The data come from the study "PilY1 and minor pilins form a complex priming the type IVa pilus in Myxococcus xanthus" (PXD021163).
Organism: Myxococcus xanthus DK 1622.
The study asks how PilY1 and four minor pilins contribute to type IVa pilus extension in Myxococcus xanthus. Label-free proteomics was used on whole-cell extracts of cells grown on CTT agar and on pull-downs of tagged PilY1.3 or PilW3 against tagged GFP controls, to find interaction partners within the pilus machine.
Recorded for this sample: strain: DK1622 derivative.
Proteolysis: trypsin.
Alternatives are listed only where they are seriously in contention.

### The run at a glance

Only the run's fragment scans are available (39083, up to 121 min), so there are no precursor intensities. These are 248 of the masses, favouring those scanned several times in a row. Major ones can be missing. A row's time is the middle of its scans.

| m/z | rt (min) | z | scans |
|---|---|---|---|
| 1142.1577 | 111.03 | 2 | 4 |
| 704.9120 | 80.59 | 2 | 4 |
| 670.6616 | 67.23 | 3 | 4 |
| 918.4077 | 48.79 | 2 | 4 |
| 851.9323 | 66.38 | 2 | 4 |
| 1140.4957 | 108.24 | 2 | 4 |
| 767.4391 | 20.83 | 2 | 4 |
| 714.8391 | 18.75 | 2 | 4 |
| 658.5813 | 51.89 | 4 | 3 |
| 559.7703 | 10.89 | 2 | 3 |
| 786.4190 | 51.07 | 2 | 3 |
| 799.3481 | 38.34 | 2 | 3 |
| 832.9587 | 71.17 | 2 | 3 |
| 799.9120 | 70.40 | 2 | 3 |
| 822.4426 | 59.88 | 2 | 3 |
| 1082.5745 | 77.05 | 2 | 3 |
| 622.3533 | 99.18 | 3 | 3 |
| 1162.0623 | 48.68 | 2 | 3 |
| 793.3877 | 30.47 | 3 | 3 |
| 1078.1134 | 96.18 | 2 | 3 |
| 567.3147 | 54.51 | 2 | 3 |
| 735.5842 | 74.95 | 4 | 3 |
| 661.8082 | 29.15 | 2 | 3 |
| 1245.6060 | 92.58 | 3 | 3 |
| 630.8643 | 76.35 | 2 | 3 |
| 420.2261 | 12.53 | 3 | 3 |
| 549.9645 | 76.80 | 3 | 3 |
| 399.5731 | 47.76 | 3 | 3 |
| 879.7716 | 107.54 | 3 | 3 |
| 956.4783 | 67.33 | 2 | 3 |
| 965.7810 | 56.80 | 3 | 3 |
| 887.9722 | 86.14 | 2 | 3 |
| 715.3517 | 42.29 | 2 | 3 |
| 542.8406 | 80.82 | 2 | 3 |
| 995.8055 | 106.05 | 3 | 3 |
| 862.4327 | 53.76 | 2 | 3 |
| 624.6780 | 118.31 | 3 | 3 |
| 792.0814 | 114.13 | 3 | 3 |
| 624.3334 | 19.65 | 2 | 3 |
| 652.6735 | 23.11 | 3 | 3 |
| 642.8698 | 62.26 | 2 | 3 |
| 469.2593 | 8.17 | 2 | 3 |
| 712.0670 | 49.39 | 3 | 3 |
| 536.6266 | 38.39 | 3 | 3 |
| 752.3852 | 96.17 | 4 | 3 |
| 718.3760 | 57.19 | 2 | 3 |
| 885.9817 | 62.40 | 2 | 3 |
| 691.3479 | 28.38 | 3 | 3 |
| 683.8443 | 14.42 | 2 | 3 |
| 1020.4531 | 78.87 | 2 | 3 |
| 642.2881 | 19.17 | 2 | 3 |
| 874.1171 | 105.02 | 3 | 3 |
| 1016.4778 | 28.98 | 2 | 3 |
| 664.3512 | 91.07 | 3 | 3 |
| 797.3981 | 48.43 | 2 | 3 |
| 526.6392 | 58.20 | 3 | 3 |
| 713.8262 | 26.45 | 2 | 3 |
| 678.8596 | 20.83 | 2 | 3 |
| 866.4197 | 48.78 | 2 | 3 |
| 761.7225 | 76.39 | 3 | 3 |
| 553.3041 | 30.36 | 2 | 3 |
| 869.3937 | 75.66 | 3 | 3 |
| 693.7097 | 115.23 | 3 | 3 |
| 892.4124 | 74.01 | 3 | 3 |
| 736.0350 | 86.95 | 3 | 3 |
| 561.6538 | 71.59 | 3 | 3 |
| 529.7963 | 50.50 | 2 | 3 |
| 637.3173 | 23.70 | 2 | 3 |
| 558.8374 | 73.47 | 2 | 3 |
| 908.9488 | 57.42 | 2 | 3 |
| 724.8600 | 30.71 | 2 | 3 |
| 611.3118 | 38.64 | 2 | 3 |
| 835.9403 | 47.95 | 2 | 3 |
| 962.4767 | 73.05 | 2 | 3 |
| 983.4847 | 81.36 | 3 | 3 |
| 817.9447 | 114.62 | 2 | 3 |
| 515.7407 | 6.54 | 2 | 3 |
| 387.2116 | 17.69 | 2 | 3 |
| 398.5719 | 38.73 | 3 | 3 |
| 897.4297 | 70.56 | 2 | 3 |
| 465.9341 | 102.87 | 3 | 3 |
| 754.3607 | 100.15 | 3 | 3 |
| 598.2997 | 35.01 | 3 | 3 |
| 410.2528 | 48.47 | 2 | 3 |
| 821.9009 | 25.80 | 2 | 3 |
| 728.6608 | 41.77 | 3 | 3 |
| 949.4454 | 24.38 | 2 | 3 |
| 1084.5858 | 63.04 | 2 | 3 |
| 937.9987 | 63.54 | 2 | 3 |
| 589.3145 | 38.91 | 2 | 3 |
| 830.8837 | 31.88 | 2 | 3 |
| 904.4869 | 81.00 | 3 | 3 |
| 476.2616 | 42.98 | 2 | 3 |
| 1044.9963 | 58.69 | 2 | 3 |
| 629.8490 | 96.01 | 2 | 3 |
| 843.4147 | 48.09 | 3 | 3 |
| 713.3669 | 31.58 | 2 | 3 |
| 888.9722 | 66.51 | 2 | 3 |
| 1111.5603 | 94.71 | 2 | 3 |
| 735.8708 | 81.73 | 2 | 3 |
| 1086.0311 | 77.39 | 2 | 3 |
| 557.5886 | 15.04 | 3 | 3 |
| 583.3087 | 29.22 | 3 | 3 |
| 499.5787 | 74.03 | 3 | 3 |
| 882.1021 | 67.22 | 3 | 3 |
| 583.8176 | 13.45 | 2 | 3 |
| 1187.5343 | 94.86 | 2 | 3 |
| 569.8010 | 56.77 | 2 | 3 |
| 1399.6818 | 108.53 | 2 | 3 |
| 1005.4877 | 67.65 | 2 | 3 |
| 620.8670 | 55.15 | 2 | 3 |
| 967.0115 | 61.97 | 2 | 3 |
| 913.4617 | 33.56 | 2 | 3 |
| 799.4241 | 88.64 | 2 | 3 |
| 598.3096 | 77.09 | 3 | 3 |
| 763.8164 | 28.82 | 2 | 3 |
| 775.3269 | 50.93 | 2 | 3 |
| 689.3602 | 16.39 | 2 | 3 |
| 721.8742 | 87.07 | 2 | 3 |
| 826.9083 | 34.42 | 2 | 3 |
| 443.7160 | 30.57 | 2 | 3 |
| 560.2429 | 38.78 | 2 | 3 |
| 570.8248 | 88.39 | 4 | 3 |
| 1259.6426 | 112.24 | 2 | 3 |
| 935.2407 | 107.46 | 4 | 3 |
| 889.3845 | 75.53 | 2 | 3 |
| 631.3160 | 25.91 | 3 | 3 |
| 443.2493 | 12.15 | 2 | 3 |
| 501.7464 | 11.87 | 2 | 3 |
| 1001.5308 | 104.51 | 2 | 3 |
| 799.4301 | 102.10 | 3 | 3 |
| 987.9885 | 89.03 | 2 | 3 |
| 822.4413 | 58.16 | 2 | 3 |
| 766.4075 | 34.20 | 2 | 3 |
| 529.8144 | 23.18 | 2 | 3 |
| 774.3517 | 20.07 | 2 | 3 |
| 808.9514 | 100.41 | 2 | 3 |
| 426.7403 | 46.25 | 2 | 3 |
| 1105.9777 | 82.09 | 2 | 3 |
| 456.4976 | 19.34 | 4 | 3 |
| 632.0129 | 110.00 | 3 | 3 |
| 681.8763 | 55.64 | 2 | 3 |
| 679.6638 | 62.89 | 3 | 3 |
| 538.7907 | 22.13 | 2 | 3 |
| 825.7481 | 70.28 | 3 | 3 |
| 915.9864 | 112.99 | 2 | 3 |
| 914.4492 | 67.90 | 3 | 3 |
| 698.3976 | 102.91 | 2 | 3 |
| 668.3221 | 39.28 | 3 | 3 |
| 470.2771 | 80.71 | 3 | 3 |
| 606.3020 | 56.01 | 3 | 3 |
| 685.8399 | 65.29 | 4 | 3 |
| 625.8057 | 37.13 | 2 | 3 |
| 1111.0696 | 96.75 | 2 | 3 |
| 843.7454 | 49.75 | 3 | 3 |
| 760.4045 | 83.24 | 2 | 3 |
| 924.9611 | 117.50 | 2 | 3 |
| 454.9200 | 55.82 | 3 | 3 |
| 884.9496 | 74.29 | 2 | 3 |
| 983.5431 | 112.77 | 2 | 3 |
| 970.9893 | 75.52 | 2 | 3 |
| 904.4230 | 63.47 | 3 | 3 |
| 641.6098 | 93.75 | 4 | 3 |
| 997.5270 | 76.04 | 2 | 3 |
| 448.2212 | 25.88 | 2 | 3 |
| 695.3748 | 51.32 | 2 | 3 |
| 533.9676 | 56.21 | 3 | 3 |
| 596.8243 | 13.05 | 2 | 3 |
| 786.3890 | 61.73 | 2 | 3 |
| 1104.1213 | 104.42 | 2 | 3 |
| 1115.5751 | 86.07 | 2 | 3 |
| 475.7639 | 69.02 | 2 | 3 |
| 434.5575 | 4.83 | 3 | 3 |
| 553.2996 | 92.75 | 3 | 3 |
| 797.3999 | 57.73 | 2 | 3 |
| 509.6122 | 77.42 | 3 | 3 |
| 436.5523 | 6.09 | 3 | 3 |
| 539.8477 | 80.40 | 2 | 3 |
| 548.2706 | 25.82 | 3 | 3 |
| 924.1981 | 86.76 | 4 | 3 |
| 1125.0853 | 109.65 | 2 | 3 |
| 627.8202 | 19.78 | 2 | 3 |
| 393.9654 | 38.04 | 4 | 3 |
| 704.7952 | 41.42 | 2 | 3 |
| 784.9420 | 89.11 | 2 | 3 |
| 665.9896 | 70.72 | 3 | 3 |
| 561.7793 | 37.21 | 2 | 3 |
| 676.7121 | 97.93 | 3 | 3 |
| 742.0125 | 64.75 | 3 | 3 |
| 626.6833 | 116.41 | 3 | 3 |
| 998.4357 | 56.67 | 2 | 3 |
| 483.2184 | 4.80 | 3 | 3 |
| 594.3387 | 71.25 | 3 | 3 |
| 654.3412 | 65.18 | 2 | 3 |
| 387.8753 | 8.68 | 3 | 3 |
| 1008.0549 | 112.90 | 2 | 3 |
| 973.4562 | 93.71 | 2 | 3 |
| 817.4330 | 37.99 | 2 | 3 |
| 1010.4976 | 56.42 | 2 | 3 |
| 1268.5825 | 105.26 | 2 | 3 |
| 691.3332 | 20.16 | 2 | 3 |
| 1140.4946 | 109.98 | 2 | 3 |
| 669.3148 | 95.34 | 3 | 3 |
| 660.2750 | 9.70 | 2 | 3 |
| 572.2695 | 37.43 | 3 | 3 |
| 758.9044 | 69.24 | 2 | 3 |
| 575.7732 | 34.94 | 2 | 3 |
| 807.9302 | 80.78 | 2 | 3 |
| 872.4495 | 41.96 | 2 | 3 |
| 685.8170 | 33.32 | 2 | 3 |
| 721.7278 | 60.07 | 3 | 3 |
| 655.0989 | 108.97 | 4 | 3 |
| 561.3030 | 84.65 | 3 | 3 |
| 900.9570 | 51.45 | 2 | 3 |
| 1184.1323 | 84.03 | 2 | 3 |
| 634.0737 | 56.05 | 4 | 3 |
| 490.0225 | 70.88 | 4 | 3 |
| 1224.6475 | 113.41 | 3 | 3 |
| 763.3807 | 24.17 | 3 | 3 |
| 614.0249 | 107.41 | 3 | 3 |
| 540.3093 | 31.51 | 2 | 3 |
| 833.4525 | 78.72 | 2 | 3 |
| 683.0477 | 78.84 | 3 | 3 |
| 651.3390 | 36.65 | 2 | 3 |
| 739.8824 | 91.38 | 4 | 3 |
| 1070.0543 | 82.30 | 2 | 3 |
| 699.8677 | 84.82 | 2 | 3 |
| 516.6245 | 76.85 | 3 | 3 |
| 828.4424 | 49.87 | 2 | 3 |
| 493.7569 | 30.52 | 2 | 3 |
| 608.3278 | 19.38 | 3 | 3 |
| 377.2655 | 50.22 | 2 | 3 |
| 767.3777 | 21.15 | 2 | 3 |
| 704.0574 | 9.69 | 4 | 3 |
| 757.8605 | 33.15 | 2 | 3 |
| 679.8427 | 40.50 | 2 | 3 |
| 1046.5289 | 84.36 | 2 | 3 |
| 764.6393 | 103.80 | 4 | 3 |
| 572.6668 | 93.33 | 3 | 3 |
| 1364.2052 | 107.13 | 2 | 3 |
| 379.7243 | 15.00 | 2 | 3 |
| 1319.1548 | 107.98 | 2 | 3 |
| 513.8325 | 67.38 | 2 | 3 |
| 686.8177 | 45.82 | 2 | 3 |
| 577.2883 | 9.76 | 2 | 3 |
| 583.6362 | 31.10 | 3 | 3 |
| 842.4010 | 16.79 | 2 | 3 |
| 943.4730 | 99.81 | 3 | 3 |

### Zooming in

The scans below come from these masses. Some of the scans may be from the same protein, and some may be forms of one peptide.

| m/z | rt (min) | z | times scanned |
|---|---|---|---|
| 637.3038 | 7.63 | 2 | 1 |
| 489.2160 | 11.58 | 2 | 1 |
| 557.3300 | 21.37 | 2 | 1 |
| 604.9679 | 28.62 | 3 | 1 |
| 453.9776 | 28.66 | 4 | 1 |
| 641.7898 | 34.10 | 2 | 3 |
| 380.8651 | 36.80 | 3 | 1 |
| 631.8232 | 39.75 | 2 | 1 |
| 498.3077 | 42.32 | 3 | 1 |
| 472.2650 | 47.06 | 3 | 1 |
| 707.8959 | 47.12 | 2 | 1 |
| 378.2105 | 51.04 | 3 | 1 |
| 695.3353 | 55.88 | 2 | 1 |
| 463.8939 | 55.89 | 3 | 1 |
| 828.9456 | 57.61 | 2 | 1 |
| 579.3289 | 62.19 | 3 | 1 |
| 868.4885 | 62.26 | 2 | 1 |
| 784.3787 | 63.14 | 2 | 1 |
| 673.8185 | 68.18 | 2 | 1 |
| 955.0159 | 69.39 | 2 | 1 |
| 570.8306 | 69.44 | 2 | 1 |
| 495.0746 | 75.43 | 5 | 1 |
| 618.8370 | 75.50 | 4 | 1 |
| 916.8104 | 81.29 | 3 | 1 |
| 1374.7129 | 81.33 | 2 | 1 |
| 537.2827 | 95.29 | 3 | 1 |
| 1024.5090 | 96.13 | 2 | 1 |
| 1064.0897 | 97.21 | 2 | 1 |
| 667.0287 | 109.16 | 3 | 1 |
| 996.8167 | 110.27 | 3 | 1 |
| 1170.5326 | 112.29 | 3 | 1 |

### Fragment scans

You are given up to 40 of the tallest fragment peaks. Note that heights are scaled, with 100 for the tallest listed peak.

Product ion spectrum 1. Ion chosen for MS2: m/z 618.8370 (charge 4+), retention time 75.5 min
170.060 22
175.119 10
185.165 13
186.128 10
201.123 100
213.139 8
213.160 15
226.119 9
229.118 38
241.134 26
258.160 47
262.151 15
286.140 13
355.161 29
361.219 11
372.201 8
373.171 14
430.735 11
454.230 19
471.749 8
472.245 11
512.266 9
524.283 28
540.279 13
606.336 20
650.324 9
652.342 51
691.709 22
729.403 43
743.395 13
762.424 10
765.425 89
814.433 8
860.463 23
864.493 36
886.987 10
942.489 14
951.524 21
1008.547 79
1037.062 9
Peptide call: WVLSN(+0.98)VVERLPVHGAAHGFVAGR (70%); else WVLSNVVERLPVHGAAHGFVAGR at M+1 (20%)
The extra dalton could be deamidation or an isotope peak.
From: Retron Mx162 reverse transcriptase (P23072)
Ions assigned for the leading candidate:
a(2)	258.16
y(6)	606.34
y(10)	942.49
y(11)++	540.28
y(7)	743.40
y(1)	175.12
y(17)++	886.99
y(7)++	372.20
y(8)	814.43
y(10)++	471.75

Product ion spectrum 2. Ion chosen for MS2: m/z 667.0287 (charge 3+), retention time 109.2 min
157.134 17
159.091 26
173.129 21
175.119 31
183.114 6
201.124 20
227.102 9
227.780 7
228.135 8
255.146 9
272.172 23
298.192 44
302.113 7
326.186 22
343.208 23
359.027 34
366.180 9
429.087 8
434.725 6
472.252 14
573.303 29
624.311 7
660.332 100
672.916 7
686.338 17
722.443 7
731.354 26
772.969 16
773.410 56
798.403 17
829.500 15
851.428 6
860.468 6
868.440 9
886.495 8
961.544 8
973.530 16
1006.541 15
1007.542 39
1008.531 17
Peptide call: GGLPEGTSTLLSLLSTEAPR (99%)
From: a variant or close relative of Retron Mx162 reverse transcriptase (P23072)
Ions assigned:
y(6)	660.33
y(7)	773.41
y(1)	175.12
y(5)	573.30
y(3)	343.21
y(2)	272.17
y(3)-NH3	326.19
int. LS-CO	173.13
int. LS	201.12
b(11)-H2O	1008.53
y(9)	973.53
y(4)	472.25
y(2)-NH3	255.15
int. PE	227.10
y(8)	886.50
b(3)	228.14
int. LS-H2O	183.11

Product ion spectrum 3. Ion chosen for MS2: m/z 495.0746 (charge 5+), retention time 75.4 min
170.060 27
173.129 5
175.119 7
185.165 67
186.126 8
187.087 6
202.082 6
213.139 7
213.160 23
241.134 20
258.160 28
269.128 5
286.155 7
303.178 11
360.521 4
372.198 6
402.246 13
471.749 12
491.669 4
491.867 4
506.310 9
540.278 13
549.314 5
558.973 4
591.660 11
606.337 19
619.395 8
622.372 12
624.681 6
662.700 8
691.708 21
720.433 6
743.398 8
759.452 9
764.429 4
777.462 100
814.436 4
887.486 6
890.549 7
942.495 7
Peptide call: WVLSNVVERLPVHGAAHGFVAGR (99%)
From: Retron Mx162 reverse transcriptase (P23072)
Ions assigned:
a(2)	258.16
y(20)+++	691.71
y(6)	606.34
y(11)++	540.28
y(4)	402.25
y(10)++	471.75
y(17)+++	591.66
y(3)	303.18
y(7)	743.40
y(19)+++	662.70
y(10)	942.50
b(2)	286.16
y(1)	175.12
y(18)+++	624.68
y(7)++	372.20
y(5)	549.31
y(8)	814.44
precursor-NH3^5	491.67
precursor-NH3^5 M+1	491.87
y(11)+++	360.52
Likely co-fragmented peptide: VIGTLALFR, 2+, precursor 495.31. Ions: b(2) 213.16, y(4) 506.31, y(5) 619.40, y(7) 777.46, y(8) 890.55

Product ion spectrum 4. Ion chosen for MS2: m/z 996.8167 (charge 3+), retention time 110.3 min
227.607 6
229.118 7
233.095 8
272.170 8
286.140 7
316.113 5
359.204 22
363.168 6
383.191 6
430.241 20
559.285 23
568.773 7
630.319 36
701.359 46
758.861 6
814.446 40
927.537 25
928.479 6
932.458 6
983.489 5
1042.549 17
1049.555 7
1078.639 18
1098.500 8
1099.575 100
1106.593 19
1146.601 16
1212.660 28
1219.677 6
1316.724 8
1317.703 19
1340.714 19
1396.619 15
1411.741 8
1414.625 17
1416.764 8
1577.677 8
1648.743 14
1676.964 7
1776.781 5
Peptide call: EMPEVDHFLGTSAYAQIGDLLAAEASPR (99%)
From: Ribosomal protein uS12 methylthiotransferase RimO (rimO, Q1DC90)
Ions assigned:
y(11)	1099.58
y(7)	701.36
y(8)	814.45
y(6)	630.32
y(12)	1212.66
y(9)	927.54
y(5)	559.29
y(3)	359.20
y(4)	430.24
y(13)	1340.71
y(10)	1042.55
b(13)	1414.63
b(13)-H2O	1396.62
b(15)	1648.74
b(14)	1577.68
a(2)	233.10
b(9)	1098.50
y(2)	272.17
y(14)	1411.74
int. IGD	286.14
int. EV	229.12
int. YAQ	363.17
b(16)	1776.78

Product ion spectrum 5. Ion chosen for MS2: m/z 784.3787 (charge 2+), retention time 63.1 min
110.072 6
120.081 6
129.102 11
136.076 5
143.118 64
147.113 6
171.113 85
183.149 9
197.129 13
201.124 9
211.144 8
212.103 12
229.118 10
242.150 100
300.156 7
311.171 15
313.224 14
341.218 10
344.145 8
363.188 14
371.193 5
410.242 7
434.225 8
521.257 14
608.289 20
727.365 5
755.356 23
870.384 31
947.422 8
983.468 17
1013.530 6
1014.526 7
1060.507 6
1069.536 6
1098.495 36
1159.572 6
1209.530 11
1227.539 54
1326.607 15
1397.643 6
Peptide call: GLAVEDLDFSSASEK (99%)
From: Retron Mx162 reverse transcriptase (P23072)
Ions assigned:
b(3)	242.15
b(2)	171.11
a(2)	143.12
y(11)	1227.54
y(10)	1098.50
y(8)	870.38
y(7)	755.36
y(6)	608.29
y(9)	983.47
y(12)	1326.61
y(5)	521.26
y(3)	363.19
a(4)	313.22
y(1)-H2O	129.10
y(11)-H2O	1209.53
b(4)	341.22
int. VE	229.12
int. VE-CO	201.12
y(4)	434.23
int. VED	344.15
int. AVE	300.16
y(13)	1397.64
Imm-F	120.08
y(1)	147.11
Likely co-fragmented peptide: PNVVVIGAQWGDEGK, 2+, precursor 784.91. Ions: b(2) 212.10, b(3) 311.17, b(4) 410.24, y(9) 947.42, y(10) 1060.51, y(11) 1159.57

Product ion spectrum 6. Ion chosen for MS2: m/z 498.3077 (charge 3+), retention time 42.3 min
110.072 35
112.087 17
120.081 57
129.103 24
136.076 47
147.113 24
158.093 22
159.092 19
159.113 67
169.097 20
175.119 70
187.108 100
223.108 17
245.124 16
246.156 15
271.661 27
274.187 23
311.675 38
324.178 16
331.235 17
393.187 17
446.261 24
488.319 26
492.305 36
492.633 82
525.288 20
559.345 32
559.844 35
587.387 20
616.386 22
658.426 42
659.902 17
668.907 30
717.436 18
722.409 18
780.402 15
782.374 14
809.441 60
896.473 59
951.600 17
Peptide call: RTQRPPVAVLLSR (99%)
From: Retron Mx162 reverse transcriptase (P23072)
Ions assigned:
precursor-NH3+++	492.63
y(1)	175.12
y(6)	658.43
b(5)-NH3++	311.68
precursor-H2O+++	492.31
b(10)++	559.84
y(12)++	668.91
b(4)++	271.66
y(4)	488.32
y(1)-NH3	158.09
b(11)++	616.39
b(4)-NH3	525.29
y(5)	587.39
b(12)++	659.90
y(9)	951.60
Imm-R-NH3	112.09
y(2)-NH3	245.12
Likely co-fragmented peptide: VSSYIDLAK, 2+, precursor 498.27. Ions: y(1) 147.11, b(2) 187.11, y(3) 331.24, y(4) 446.26, y(5) 559.35, y(6) 722.41, y(7) 809.44, y(8) 896.47

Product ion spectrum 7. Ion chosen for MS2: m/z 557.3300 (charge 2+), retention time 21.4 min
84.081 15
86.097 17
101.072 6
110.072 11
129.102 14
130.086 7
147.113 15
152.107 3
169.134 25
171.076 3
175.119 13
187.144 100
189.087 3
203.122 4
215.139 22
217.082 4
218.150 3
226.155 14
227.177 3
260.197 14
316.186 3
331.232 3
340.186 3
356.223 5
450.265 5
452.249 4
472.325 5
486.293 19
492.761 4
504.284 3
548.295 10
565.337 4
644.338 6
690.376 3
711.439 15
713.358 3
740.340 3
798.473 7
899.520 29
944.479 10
Peptide call: TITSPKPELK (99%)
From: Retron Mx162 reverse transcriptase (P23072)
Ions assigned:
a(2)	187.14
y(8)	899.52
b(2)	215.14
y(4)	486.29
Imm-L/I	86.10
Imm-K-NH3	84.08
y(6)	711.44
y(1)	147.11
y(1)-H2O	129.10
y(2)	260.20
int. PK	226.16
y(7)	798.47
y(1)-NH3	130.09
y(8)++	450.27
y(6)++	356.22
int. PKPEL	565.34
int. PKPE	452.25
b(3)	316.19
int. TS	189.09
int. TS-H2O	171.08
int. PEL	340.19

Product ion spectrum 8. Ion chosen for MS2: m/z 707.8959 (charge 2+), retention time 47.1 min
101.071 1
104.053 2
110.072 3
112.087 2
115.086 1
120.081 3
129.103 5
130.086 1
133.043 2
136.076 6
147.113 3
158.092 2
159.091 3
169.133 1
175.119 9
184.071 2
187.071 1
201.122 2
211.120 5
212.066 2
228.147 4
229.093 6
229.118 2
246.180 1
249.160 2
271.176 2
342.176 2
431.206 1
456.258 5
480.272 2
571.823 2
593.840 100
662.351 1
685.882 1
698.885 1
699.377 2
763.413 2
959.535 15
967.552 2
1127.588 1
Peptide call: LDARPVTTLC(+57.02)IR (99%)
From: RNA polymerase-binding protein DksA (MXAN_3200, Q1D7H2)
Ions assigned:
y(10)++	593.84
y(8)	959.54
y(1)	175.12
b(4)	456.26
int. AR	228.15
b(2)	229.12
a(2)	201.12
y(6)	763.41
Imm-R-NH3	112.09
precursor-NH3++	699.38
b(9)	967.55
y(8)++	480.27
y(1)-NH3	158.09
y(2)-NH3	271.18
Imm-C(cam)	133.04
int. DA	187.07
b(10)	1127.59
precursor-H2O++	698.89
y(3)-NH3	431.21

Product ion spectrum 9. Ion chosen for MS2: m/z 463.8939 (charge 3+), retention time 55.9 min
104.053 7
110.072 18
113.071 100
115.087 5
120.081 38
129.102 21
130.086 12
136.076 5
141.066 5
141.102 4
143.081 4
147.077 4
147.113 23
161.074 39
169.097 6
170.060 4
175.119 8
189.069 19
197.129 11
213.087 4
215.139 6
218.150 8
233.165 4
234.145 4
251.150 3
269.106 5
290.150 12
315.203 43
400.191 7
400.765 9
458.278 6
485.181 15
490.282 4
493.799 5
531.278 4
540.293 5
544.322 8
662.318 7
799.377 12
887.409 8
Peptide call: GMAAFIHMTDPAK (99%)
From: Retron Mx162 reverse transcriptase (P23072)
Ions assigned:
y(3)	315.20
a(2)	161.07
Imm-F	120.08
y(1)	147.11
y(1)-H2O	129.10
b(2)	189.07
Imm-H	110.07
int. HMTD	485.18
int. AAF	290.15
y(1)-NH3	130.09
y(7)	799.38
y(2)	218.15
y(6)	662.32
y(7)++	400.19
Imm-M	104.05
int. PA	169.10
int. AA-CO	115.09
int. HM	269.11
y(5)	531.28
int. PA-CO	141.10
int. DP	213.09
int. AA	143.08
int. IH	251.15

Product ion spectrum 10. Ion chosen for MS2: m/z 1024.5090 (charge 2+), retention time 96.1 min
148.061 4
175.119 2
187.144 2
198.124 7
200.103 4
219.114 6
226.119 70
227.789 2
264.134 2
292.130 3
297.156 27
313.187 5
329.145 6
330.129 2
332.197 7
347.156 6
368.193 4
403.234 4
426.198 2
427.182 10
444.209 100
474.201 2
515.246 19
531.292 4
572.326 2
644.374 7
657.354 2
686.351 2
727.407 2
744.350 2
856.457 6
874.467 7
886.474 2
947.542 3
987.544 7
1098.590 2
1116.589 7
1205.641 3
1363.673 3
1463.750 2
Peptide call: AFLAQLTELESTASAAPQAE (99%)
From: Retron Mx162 reverse transcriptase (P23072)
Ions assigned:
y(4)	444.21
int. PQ	226.12
int. APQ	297.16
y(5)	515.25
y(4)-NH3	427.18
b(10)	1116.59
b(3)	332.20
int. PQ-CO	198.12
b(6)	644.37
b(8)	874.47
b(9)	987.54
y(3)	347.16
y(3)-H2O	329.15
b(8)-H2O	856.46
b(2)	219.11
int. LAQ	313.19
int. AAPQ	368.19
b(5)	531.29
b(4)	403.23
y(1)	148.06
int. AQ	200.10
b(7)-H2O	727.41
b(10)-H2O	1098.59
y(3)-NH3	330.13
y(4)-H2O	426.20
y(8)	744.35

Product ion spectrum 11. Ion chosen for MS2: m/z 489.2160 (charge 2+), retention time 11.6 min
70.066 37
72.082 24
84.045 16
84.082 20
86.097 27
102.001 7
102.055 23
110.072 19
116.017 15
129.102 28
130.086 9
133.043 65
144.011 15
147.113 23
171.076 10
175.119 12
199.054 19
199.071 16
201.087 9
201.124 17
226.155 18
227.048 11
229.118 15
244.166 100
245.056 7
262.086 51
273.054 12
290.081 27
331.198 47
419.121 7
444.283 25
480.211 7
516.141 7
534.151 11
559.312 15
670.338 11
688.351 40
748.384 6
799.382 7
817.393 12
Peptide call: C(+57.02)EEDISPK (99%)
From: RNA polymerase-binding protein DksA (MXAN_3200, Q1D7H2)
Ions assigned:
y(2)	244.17
a(1)	133.04
a(2)	262.09
y(3)	331.20
y(6)	688.35
Imm-P	70.07
y(1)-H2O	129.10
Imm-L/I	86.10
b(2)	290.08
y(4)	444.28
Imm-E	102.06
y(1)	147.11
Imm-K-NH3	84.08
y(2)-H2O	226.16
int. IS	201.12
Imm-E-H2O	84.05
int. DI	229.12
y(5)	559.31
y(7)	817.39
b(4)	534.15
y(6)-H2O	670.34
y(1)-NH3	130.09
y(7)-H2O	799.38
b(4)-H2O	516.14
b(3)	419.12
precursor-H2O++	480.21

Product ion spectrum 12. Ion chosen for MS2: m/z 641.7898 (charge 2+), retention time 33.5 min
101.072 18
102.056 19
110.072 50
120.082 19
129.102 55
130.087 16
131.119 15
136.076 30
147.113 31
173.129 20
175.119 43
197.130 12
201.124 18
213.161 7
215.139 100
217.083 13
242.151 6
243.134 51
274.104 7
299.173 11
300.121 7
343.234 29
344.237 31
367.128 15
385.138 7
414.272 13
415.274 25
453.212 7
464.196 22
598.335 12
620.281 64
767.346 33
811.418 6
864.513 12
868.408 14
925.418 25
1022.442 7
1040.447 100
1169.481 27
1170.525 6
Peptide call: IEDGTFGVC(+57.02)ER (99%)
From: RNA polymerase-binding protein DksA (MXAN_3200, Q1D7H2)
Ions assigned:
a(2)	215.14
y(9)	1040.45
y(5)	620.28
b(2)	243.13
y(1)	175.12
y(6)	767.35
y(10)	1169.48
y(8)	925.42
y(3)	464.20
Imm-E	102.06
Imm-F	120.08
y(7)	868.41
y(9)-H2O	1022.44
int. DGT	274.10

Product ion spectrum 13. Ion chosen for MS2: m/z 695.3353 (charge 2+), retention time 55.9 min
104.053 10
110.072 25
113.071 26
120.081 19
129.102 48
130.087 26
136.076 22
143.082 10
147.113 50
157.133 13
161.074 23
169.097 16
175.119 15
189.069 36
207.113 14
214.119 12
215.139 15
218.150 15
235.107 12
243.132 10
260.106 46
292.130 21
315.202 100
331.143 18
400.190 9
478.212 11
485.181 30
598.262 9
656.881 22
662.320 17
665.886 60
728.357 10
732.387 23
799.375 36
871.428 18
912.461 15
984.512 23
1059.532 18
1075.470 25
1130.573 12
Same neutral mass as scan 9, in a different charge state and at about the same time. Shared peaks include scan 9's b(2), y(1), y(2), y(3), y(6), y(7) and y(7)++.
Peptide call: GMAAFIHMTDPAK (99%)
From: Retron Mx162 reverse transcriptase (P23072)
Ions assigned:
y(3)	315.20
y(1)	147.11
y(1)-H2O	129.10
b(3)	260.11
b(2)	189.07
y(7)	799.38
int. HMTD	485.18
y(1)-NH3	130.09
b(10)	1075.47
Imm-H	110.07
a(2)	161.07
Imm-F	120.08
y(9)	1059.53
b(4)	331.14
y(6)	662.32
int. PA	169.10
y(8)	912.46
y(2)	218.15
y(10)	1130.57
b(5)	478.21
int. AA	143.08
Imm-M	104.05
b(7)	728.36
y(7)++	400.19

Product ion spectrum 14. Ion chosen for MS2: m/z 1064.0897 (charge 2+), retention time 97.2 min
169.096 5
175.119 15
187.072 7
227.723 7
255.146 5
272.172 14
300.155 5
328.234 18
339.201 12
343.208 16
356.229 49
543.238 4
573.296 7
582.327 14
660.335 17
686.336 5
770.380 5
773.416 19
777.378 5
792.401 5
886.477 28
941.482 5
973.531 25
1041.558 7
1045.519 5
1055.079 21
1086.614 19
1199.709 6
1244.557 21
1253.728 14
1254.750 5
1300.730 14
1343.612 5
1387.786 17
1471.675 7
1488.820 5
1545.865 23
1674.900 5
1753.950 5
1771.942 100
Compared with scan 2, this peptide measures about 128.10 Da heavier. The peaks in common include that scan's y(1), y(2), y(3), y(5), y(6), y(7) and y(9). Shifted by that mass: scan 2's b(3) to 356.23 (b(4) here).
Peptide call: KGGLPEGTSTLLSLLSTEAPR (99%)
From: a variant or close relative of Retron Mx162 reverse transcriptase (P23072)
Ions assigned:
y(17)	1771.94
b(4)	356.23
y(17)++	886.48
y(9)	973.53
y(15)	1545.87
precursor-H2O++	1055.08
y(10)	1086.61
y(7)	773.42
a(4)	328.23
y(13)	1387.79
y(6)	660.34
y(3)	343.21
y(1)	175.12
b(6)	582.33
y(2)	272.17
b(4)-NH3	339.20
b(11)	1041.56
y(5)	573.30
int. EG	187.07
y(11)	1199.71
y(14)	1488.82
y(2)-NH3	255.15
y(16)	1674.90
y(17)-H2O	1753.95
b(2)-NH3	169.10

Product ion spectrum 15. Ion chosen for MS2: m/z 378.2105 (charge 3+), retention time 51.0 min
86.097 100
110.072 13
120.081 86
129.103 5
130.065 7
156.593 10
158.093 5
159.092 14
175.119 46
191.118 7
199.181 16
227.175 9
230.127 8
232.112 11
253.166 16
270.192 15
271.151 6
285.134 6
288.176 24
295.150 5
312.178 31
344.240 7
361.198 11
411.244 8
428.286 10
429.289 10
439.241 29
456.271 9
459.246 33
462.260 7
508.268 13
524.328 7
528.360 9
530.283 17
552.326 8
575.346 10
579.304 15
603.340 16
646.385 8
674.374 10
Peptide call: LRWFAFHR (99%)
From: Retron Mx162 reverse transcriptase (P23072)
Ions assigned:
Imm-L/I	86.10
Imm-F	120.08
y(1)	175.12
y(3)	459.25
y(2)	312.18
b(3)-NH3	439.24
y(4)	530.28
b(2)-NH3	253.17
b(4)	603.34
b(2)	270.19
Imm-W	159.09
Imm-H	110.07
a(4)	575.35
y(2)++	156.59
b(5)	674.37
b(3)	456.27
a(5)	646.39
y(3)++	230.13
int. FH	285.13
y(2)-NH3	295.15
y(1)-NH3	158.09

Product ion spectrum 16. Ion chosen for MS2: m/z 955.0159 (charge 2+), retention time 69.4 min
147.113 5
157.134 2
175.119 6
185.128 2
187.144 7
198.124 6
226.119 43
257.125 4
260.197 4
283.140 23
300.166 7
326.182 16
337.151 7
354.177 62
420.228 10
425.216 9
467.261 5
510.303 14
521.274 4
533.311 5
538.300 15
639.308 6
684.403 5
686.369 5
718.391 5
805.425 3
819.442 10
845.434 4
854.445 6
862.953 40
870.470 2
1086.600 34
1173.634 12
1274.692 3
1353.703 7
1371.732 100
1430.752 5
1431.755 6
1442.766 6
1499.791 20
Peptide call: ALPQGAPTSPGITNALC(+57.02)LK (99%)
From: Retron Mx162 reverse transcriptase (P23072)
Ions assigned:
y(13)	1371.73
int. PQGA	354.18
int. PQ	226.12
y(17)++	862.95
y(10)	1086.60
int. PQG	283.14
y(15)	1499.79
b(6)	538.30
a(6)	510.30
y(11)	1173.63
y(7)	819.44
y(3)	420.23
int. PQ-CO	198.12
y(17)-NH3++	854.45
y(14)	1442.77
y(1)	147.11
b(5)	467.26
y(4)	533.31
y(6)	718.39
y(13)++	686.37
int. QGA	257.13
b(6)-NH3	521.27
y(2)	260.20
b(9)-H2O	805.43
a(2)	157.13
b(2)	185.13

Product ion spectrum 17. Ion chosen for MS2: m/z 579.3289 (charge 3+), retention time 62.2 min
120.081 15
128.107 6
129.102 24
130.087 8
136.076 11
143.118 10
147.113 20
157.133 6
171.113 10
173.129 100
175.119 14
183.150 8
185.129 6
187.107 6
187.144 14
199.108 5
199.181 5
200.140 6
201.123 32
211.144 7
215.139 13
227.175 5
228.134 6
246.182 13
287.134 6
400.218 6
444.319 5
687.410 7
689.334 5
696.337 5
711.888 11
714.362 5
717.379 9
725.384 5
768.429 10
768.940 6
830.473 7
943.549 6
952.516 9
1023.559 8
Peptide call: SILTNALAHQGADVVVK (99%)
From: Retron Mx162 reverse transcriptase (P23072)
Ions assigned:
y(3)++	173.13
b(2)	201.12
y(1)-H2O	129.10
y(1)	147.11
int. LT-CO	187.14
int. LT	215.14
y(2)	246.18
y(14)++	711.89
y(15)++	768.43
y(9)	952.52
y(10)	1023.56
y(1)-NH3	130.09
y(7)	687.41
int. TNA	287.13
int. LTNA	400.22
int. AL-CO	157.13
int. AL	185.13
int. IL-CO	199.18
int. IL	227.18
y(4)	444.32

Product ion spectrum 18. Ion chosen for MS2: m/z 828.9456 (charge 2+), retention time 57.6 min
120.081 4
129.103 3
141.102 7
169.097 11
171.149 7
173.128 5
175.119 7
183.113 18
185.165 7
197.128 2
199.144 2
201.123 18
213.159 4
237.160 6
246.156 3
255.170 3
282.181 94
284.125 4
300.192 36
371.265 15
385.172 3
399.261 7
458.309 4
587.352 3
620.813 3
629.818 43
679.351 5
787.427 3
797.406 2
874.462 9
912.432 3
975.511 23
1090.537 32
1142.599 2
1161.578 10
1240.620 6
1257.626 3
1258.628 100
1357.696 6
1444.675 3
Peptide call: no confident match

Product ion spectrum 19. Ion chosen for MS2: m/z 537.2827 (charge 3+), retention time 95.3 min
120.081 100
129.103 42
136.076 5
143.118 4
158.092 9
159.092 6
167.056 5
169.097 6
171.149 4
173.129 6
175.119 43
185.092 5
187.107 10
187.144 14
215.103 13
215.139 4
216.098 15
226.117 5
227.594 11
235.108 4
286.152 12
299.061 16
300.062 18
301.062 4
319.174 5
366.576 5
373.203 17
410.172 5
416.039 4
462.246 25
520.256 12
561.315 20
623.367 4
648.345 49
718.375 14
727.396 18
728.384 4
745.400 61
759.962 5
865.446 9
Peptide call: VDLKDFFPSVTWR (99%)
From: Retron Mx162 reverse transcriptase (P23072)
Ions assigned:
Imm-F	120.08
y(6)	745.40
y(5)	648.35
y(1)	175.12
y(3)	462.25
y(4)	561.32
y(6)++	373.20
b(6)	718.38
b(2)	215.10
a(2)	187.11
b(7)	865.45
y(1)-NH3	158.09
Imm-W	159.09
int. PS	185.09
int. DFF	410.17

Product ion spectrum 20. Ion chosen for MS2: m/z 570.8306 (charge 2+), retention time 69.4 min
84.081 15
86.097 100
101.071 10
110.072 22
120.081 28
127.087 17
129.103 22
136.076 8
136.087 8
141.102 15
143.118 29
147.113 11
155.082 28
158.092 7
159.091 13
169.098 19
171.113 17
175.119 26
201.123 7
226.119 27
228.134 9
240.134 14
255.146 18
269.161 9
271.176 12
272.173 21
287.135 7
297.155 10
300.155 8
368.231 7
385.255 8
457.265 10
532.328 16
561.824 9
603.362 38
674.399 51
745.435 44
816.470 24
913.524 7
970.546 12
Peptide call: GLGPAAAAFLPR (99%)
From: Cytochrome c family protein/iron permease, FTR1 family (MXAN_5946, Q1CZU0)
Ions assigned:
Imm-L/I	86.10
y(6)	674.40
y(7)	745.44
y(5)	603.36
a(2)	143.12
int. GP	155.08
Imm-F	120.08
int. GPA	226.12
y(1)	175.12
y(8)	816.47
y(2)	272.17
int. PA	169.10
y(2)-NH3	255.15
b(2)	171.11
int. GP-CO	127.09
y(4)	532.33
int. PA-CO	141.10
int. PAA	240.13
y(10)	970.55
int. GPAA	297.16
y(9)++	457.27
b(3)	228.13
precursor-H2O++	561.82
y(3)	385.26
y(9)	913.52
y(1)-NH3	158.09
y(3)-NH3	368.23

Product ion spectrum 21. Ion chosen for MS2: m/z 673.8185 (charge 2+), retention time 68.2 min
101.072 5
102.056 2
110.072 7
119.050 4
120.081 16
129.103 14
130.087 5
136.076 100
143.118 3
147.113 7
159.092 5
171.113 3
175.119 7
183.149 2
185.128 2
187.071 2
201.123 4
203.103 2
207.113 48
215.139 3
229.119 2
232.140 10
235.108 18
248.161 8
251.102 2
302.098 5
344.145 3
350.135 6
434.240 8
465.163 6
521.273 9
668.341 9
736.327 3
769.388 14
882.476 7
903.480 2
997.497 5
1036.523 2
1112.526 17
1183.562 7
Peptide call: YADDLTFSWTK (99%)
From: Retron Mx162 reverse transcriptase (P23072)
Ions assigned:
Imm-Y	136.08
a(2)	207.11
b(2)	235.11
y(9)	1112.53
Imm-F	120.08
y(6)	769.39
y(1)-H2O	129.10
y(4)	521.27
y(5)	668.34
y(2)	248.16
y(3)	434.24
y(1)	147.11
y(10)	1183.56
y(7)	882.48
b(3)	350.14
b(4)	465.16
y(8)	997.50
int. ADD	302.10
Imm-W	159.09
y(1)-NH3	130.09
int. DL-CO	201.12
int. DDL	344.15
int. LT	215.14
int. DL	229.12
int. AD	187.07

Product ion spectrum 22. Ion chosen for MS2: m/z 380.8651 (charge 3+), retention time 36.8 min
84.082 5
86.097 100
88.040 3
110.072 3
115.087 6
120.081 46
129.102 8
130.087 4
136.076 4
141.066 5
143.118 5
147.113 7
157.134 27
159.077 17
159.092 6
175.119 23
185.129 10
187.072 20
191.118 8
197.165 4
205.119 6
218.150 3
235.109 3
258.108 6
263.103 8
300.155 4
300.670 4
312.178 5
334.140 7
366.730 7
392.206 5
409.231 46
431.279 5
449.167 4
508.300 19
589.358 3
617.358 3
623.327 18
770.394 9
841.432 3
Peptide call: LADAFDVPHR (99%)
From: Retron Mx162 reverse transcriptase (P23072)
Ions assigned:
Imm-L/I	86.10
y(3)	409.23
Imm-F	120.08
a(2)	157.13
y(1)	175.12
int. AD	187.07
y(4)	508.30
y(5)	623.33
int. AD-CO	159.08
b(2)	185.13
y(6)	770.39
int. FD	263.10
int. DAF	334.14
y(3)++	205.12
int. ADA	258.11
y(2)	312.18
y(3)-NH3	392.21
int. DAFD	449.17
b(3)	300.16
Imm-D	88.04
int. FD-CO	235.11
Imm-H	110.07
y(7)	841.43

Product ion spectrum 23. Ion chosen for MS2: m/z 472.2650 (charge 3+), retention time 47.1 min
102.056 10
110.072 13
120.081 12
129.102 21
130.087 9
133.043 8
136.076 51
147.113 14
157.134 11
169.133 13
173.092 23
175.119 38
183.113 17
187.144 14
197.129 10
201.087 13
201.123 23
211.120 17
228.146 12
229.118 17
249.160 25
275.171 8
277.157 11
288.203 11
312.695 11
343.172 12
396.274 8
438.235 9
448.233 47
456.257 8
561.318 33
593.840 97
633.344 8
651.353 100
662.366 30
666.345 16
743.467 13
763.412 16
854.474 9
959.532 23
Same neutral mass as scan 8, at another charge and at about the same time. Recurring here: scan 8's b(2), b(4), y(1), y(6), y(8) and y(10)++.
Peptide call: LDARPVTTLC(+57.02)IR (99%)
From: RNA polymerase-binding protein DksA (MXAN_3200, Q1D7H2)
Ions assigned:
y(11)++	651.35
y(10)++	593.84
y(3)	448.23
y(1)	175.12
y(4)	561.32
y(5)	662.37
y(8)	959.53
a(2)	201.12
b(2)	229.12
y(6)	763.41
int. PV-CO	169.13
int. AR	228.15
int. DAR	343.17
b(5)++	277.16
y(2)	288.20
int. PV	197.13
b(8)	854.47
Imm-C(cam)	133.04
b(4)	456.26

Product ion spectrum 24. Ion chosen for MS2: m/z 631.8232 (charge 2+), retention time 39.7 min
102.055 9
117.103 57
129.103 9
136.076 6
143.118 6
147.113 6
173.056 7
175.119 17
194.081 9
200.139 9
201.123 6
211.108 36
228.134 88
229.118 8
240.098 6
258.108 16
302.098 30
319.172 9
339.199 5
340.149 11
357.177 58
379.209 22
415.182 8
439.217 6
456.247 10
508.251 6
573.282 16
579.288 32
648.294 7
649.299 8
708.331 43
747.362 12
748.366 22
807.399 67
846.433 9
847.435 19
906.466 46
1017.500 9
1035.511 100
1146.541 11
Peptide call: VQEVVEAEGFR (99%)
From: Retron Mx162 reverse transcriptase (P23072)
Ions assigned:
y(9)	1035.51
b(2)	228.13
y(7)	807.40
b(3)	357.18
y(8)	906.47
y(6)	708.33
b(2)-NH3	211.11
y(5)	579.29
y(3)	379.21
y(1)	175.12
int. QE	258.11
y(10)-H2O++	573.28
b(3)-NH3	340.15
y(10)-NH3	1146.54
b(4)	456.25
a(2)	200.14
y(9)-H2O	1017.50
Imm-E	102.06
int. EV	229.12
int. EV-CO	201.12
y(4)	508.25
int. QE-H2O	240.10
b(4)-NH3	439.22

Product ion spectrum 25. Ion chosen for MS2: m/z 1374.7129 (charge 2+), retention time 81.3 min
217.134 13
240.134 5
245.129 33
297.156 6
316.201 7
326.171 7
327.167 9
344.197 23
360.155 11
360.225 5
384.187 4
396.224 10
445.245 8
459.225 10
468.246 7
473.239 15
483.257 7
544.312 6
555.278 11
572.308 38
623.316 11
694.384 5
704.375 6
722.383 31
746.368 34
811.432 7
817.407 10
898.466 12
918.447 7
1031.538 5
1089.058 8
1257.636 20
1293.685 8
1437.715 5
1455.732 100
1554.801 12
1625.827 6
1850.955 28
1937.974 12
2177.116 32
Peptide call: LDPFVPAASPQAVPTPELTAPSSDAAAK (99%)
From: Retron Mx162 reverse transcriptase (P23072)
Ions assigned:
y(15)	1455.73
b(5)	572.31
y(8)	746.37
int. PF	245.13
y(23)	2177.12
b(7)-H2O	722.38
y(19)	1850.96
int. PFV	344.20
y(13)	1257.64
b(4)	473.24
int. PF-CO	217.13
y(16)	1554.80
y(20)	1937.97
b(9)	898.47
int. DPF	360.16
int. DPFV	459.23
int. PQAV	396.22
y(9)	817.41
int. PAAS	327.17
y(23)++	1089.06
a(4)	445.25
b(13)	1293.69
b(8)	811.43
y(10)	918.45
b(3)	326.17
int. PQA	297.16
y(17)	1625.83
a(5)	544.31
y(15)-H2O	1437.72
y(4)	360.23
y(11)	1031.54
int. PAA	240.13
int. ASPQ	384.19

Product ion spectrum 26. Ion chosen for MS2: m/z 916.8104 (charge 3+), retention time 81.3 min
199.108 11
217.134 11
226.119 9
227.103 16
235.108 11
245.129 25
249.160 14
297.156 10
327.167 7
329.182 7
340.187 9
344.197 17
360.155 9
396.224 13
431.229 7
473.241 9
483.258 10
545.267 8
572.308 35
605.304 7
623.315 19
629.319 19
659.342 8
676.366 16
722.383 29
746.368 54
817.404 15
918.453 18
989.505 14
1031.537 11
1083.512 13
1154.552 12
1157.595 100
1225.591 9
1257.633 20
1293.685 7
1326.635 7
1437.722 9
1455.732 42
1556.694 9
Same neutral mass as scan 25, at another charge and at about the same time. The peaks in common include that scan's b(5), b(13), y(8), y(9), y(10), y(11), y(13) and y(15).
Peptide call: LDPFVPAASPQAVPTPELTAPSSDAAAK (90%)
From: Retron Mx162 reverse transcriptase (P23072)
Ions assigned:
y(8)	746.37
y(15)	1455.73
b(5)	572.31
b(7)-H2O	722.38
int. PF	245.13
y(13)	1257.63
y(13)++	629.32
y(10)	918.45
int. PFV	344.20
int. PE	227.10
y(9)	817.40
int. PQAV	396.22
int. PT	199.11
int. PF-CO	217.13
y(11)	1031.54
int. PQA	297.16
int. DPF	360.16
int. PQ	226.12
int. PEL	340.19
b(4)	473.24
y(15)-H2O	1437.72
b(13)	1293.69
int. PAAS	327.17
Likely co-fragmented peptide: YLDDTAATETFLEGMR, 2+, precursor 916.92. Ions: y(5) 605.30, y(9) 1083.51, y(10) 1154.55, y(11) 1225.59, y(12) 1326.64, y(14) 1556.69

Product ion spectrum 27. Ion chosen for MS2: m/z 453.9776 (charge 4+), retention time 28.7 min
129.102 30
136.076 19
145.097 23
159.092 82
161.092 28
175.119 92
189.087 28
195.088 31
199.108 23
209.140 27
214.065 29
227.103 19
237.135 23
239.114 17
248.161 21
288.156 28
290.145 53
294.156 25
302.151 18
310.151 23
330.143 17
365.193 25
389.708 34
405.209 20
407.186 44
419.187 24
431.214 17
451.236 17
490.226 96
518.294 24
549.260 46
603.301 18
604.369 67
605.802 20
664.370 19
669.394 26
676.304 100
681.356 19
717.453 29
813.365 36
Peptide call: ATHVGHLGAGVHWAEDR (99%)
From: Retron Mx162 reverse transcriptase (P23072)
Ions assigned:
y(5)	676.30
y(4)	490.23
y(1)	175.12
Imm-W	159.09
y(2)	290.15
y(10)++	549.26
y(6)++	407.19
y(6)	813.37
int. GH	195.09
int. HV-CO	209.14
int. HVG	294.16
int. GHLG	365.19
y(3)	419.19
a(2)	145.10
b(3)	310.15
int. HV	237.14
y(11)++	605.80
b(6)++	302.15
b(6)	603.30
int. TH	239.11
b(10)++	451.24
int. HVGH	431.21
y(5)-NH3++	330.14

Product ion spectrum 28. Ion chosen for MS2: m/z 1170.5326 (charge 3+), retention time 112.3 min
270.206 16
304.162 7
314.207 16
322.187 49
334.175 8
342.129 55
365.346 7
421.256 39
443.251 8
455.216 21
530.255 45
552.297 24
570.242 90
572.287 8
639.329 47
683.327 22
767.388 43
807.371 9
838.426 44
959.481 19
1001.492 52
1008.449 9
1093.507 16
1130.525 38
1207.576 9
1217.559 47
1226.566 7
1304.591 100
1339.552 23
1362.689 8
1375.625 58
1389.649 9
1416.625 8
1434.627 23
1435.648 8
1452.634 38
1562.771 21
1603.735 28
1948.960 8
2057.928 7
Peptide call: TLVEESSFDTDDLPDEIDLASSEYAQSMVFR (99%)
From: RNA polymerase-binding protein DksA (MXAN_3200, Q1D7H2)
Ions assigned:
y(11)	1304.59
int. PDEID	570.24
y(12)	1375.63
int. PDE	342.13
y(8)	1001.49
y(2)	322.19
y(5)	639.33
y(10)	1217.56
y(7)	838.43
y(6)	767.39
y(3)	421.26
y(9)	1130.53
b(13)	1452.63
y(14)	1603.74
y(4)	552.30
b(12)	1339.55
b(13)-H2O	1434.63
int. PDEIDL	683.33
int. LPDE	455.22
b(3)	314.21
b(9)	1008.45
b(4)	443.25
b(5)	572.29
y(18)	2057.93

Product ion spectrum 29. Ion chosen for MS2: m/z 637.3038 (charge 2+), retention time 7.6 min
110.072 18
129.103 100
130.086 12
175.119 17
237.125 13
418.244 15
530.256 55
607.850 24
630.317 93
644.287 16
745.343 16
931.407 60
Peptide call: VDKGEDPDGVSR (99%)
From: Cytochrome c family protein/iron permease, FTR1 family (MXAN_5946, Q1CZU0)
Ions assigned:
y(6)	630.32
y(9)	931.41
y(10)++	530.26
y(1)	175.12
y(7)	745.34
b(6)	644.29
y(4)	418.24

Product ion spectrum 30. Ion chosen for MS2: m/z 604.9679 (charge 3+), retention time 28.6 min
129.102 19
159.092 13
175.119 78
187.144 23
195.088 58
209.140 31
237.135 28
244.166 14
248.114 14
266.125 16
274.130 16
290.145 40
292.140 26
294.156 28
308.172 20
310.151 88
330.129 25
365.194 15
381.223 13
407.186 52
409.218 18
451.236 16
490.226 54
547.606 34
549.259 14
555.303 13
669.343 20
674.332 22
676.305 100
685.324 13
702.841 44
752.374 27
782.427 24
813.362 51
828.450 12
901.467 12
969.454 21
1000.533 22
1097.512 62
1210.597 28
Same neutral mass as scan 27, in a different charge state and at about the same time. The peaks in common include that scan's b(10)++, y(1), y(2), y(4), y(5), y(6), y(6)++ and y(10)++.
Peptide call: ATHVGHLGAGVHWAEDR (99%)
From: Retron Mx162 reverse transcriptase (P23072)
Ions assigned:
y(5)	676.31
b(3)	310.15
y(1)	175.12
y(10)	1097.51
int. GH	195.09
y(4)	490.23
y(6)++	407.19
y(6)	813.36
y(13)++	702.84
y(2)	290.15
y(15)+++	547.61
int. HV-CO	209.14
int. HV	237.14
y(11)	1210.60
int. HVG	294.16
y(14)++	752.37
b(3)-H2O	292.14
y(12)++	674.33
b(11)	1000.53
y(8)	969.45
int. GHL	308.17
b(4)	409.22
b(10)++	451.24
int. GHLG	365.19
y(10)++	549.26
Imm-W	159.09
a(4)	381.22
b(10)	901.47
Likely co-fragmented peptide: VDDVLNVSGHR, 2+, precursor 605.81. Ions: b(3) 330.13, y(5) 555.30, y(6) 669.34, y(7) 782.43

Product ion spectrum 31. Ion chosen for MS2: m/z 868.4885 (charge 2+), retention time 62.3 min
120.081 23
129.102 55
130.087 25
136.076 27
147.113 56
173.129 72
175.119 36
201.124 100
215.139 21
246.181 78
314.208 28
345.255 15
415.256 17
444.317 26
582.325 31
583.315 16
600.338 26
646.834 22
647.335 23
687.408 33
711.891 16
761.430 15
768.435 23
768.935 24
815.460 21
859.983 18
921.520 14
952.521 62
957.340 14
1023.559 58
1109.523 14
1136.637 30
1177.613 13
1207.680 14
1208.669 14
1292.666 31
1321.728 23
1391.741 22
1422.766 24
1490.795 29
Same neutral mass as scan 17, at another charge and at about the same time. The peaks in common include that scan's y(1), y(2), y(4), y(7), y(9), y(10), y(14)++ and y(15)++.
Peptide call: SILTNALAHQGADVVVK (99%)
From: Retron Mx162 reverse transcriptase (P23072)
Ions assigned:
b(2)	201.12
y(2)	246.18
a(2)	173.13
y(9)	952.52
y(10)	1023.56
y(1)	147.11
y(1)-H2O	129.10
y(7)	687.41
b(13)	1292.67
b(6)-H2O	582.33
y(11)	1136.64
b(15)	1490.80
b(3)	314.21
b(6)	600.34
y(4)	444.32
y(1)-NH3	130.09
y(15)++ M+1	768.94
y(14)	1422.77
y(13)	1321.73
b(13)++ M+1	647.34
y(15)++	768.44
b(13)++	646.83
b(14)	1391.74
int. LT	215.14
y(8)	815.46
precursor-NH3++	859.98
b(4)	415.26
y(14)++	711.89
b(6)-NH3	583.32
y(3)	345.26
y(12)	1207.68
b(9)	921.52
b(12)	1177.61

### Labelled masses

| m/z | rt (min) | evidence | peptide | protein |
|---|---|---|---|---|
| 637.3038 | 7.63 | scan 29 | VDKGEDPDGVSR | Cytochrome c family protein/iron permease, FTR1 family (Q1CZU0) |
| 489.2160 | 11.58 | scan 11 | C(+57.02)EEDISPK | RNA polymerase-binding protein DksA (Q1D7H2) |
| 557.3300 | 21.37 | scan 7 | TITSPKPELK | Retron Mx162 reverse transcriptase (P23072) |
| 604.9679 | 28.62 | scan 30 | ATHVGHLGAGVHWAEDR | Retron Mx162 reverse transcriptase (P23072) |
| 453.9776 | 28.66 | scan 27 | ATHVGHLGAGVHWAEDR | Retron Mx162 reverse transcriptase (P23072) |
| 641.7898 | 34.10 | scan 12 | IEDGTFGVC(+57.02)ER | RNA polymerase-binding protein DksA (Q1D7H2) |
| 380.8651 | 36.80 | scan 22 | LADAFDVPHR | Retron Mx162 reverse transcriptase (P23072) |
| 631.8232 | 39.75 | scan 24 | VQEVVEAEGFR | Retron Mx162 reverse transcriptase (P23072) |
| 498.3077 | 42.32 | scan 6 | RTQRPPVAVLLSR | Retron Mx162 reverse transcriptase (P23072) |
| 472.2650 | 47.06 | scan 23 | LDARPVTTLC(+57.02)IR | RNA polymerase-binding protein DksA (Q1D7H2) |
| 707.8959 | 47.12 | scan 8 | LDARPVTTLC(+57.02)IR | RNA polymerase-binding protein DksA (Q1D7H2) |
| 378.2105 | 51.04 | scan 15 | LRWFAFHR | Retron Mx162 reverse transcriptase (P23072) |
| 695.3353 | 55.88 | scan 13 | GMAAFIHMTDPAK | Retron Mx162 reverse transcriptase (P23072) |
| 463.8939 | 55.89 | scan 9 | GMAAFIHMTDPAK | Retron Mx162 reverse transcriptase (P23072) |
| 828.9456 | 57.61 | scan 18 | unassigned | - |
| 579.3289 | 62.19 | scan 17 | SILTNALAHQGADVVVK | Retron Mx162 reverse transcriptase (P23072) |
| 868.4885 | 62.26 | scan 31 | SILTNALAHQGADVVVK | Retron Mx162 reverse transcriptase (P23072) |
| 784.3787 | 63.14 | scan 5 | GLAVEDLDFSSASEK | Retron Mx162 reverse transcriptase (P23072) |
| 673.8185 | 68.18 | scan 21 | YADDLTFSWTK | Retron Mx162 reverse transcriptase (P23072) |
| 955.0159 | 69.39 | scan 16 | ALPQGAPTSPGITNALC(+57.02)LK | Retron Mx162 reverse transcriptase (P23072) |
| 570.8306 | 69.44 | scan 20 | GLGPAAAAFLPR | Cytochrome c family protein/iron permease, FTR1 family (Q1CZU0) |
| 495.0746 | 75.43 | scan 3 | WVLSNVVERLPVHGAAHGFVAGR | Retron Mx162 reverse transcriptase (P23072) |
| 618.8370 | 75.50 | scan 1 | WVLSN(+0.98)VVERLPVHGAAHGFVAGR (uncertain) | Retron Mx162 reverse transcriptase (P23072) |
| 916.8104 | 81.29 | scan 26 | LDPFVPAASPQAVPTPELTAPSSDAAAK | Retron Mx162 reverse transcriptase (P23072) |
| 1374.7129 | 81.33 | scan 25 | LDPFVPAASPQAVPTPELTAPSSDAAAK | Retron Mx162 reverse transcriptase (P23072) |
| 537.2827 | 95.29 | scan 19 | VDLKDFFPSVTWR | Retron Mx162 reverse transcriptase (P23072) |
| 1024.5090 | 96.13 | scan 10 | AFLAQLTELESTASAAPQAE | Retron Mx162 reverse transcriptase (P23072) |
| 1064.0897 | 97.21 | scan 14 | KGGLPEGTSTLLSLLSTEAPR | a variant or close relative of Retron Mx162 reverse transcriptase (P23072) |
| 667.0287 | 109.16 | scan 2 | GGLPEGTSTLLSLLSTEAPR | a variant or close relative of Retron Mx162 reverse transcriptase (P23072) |
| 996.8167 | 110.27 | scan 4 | EMPEVDHFLGTSAYAQIGDLLAAEASPR | rimO |
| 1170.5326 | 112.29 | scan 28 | TLVEESSFDTDDLPDEIDLASSEYAQSMVFR | RNA polymerase-binding protein DksA (Q1D7H2) |

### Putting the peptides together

- Scans 1, 2, 3, 5, 6, 7, 9, 10, 13, 14, 15, 16, 17, 19, 21, 22, 24, 25, 26, 27, 30 and 31: 17 peptides of Retron Mx162 reverse transcriptase (P23072) or of its close relatives.
- Scans 8, 11, 12, 23 and 28: 4 peptides of RNA polymerase-binding protein DksA (MXAN_3200, Q1D7H2). These scans cover residues 27-57, 76-94 and 96-107 of its 120 residues.
- Scans 20 and 29: 2 peptides of Cytochrome c family protein/iron permease, FTR1 family (MXAN_5946, Q1CZU0). These scans cover residues 73-84 and 92-103 of its 617 residues.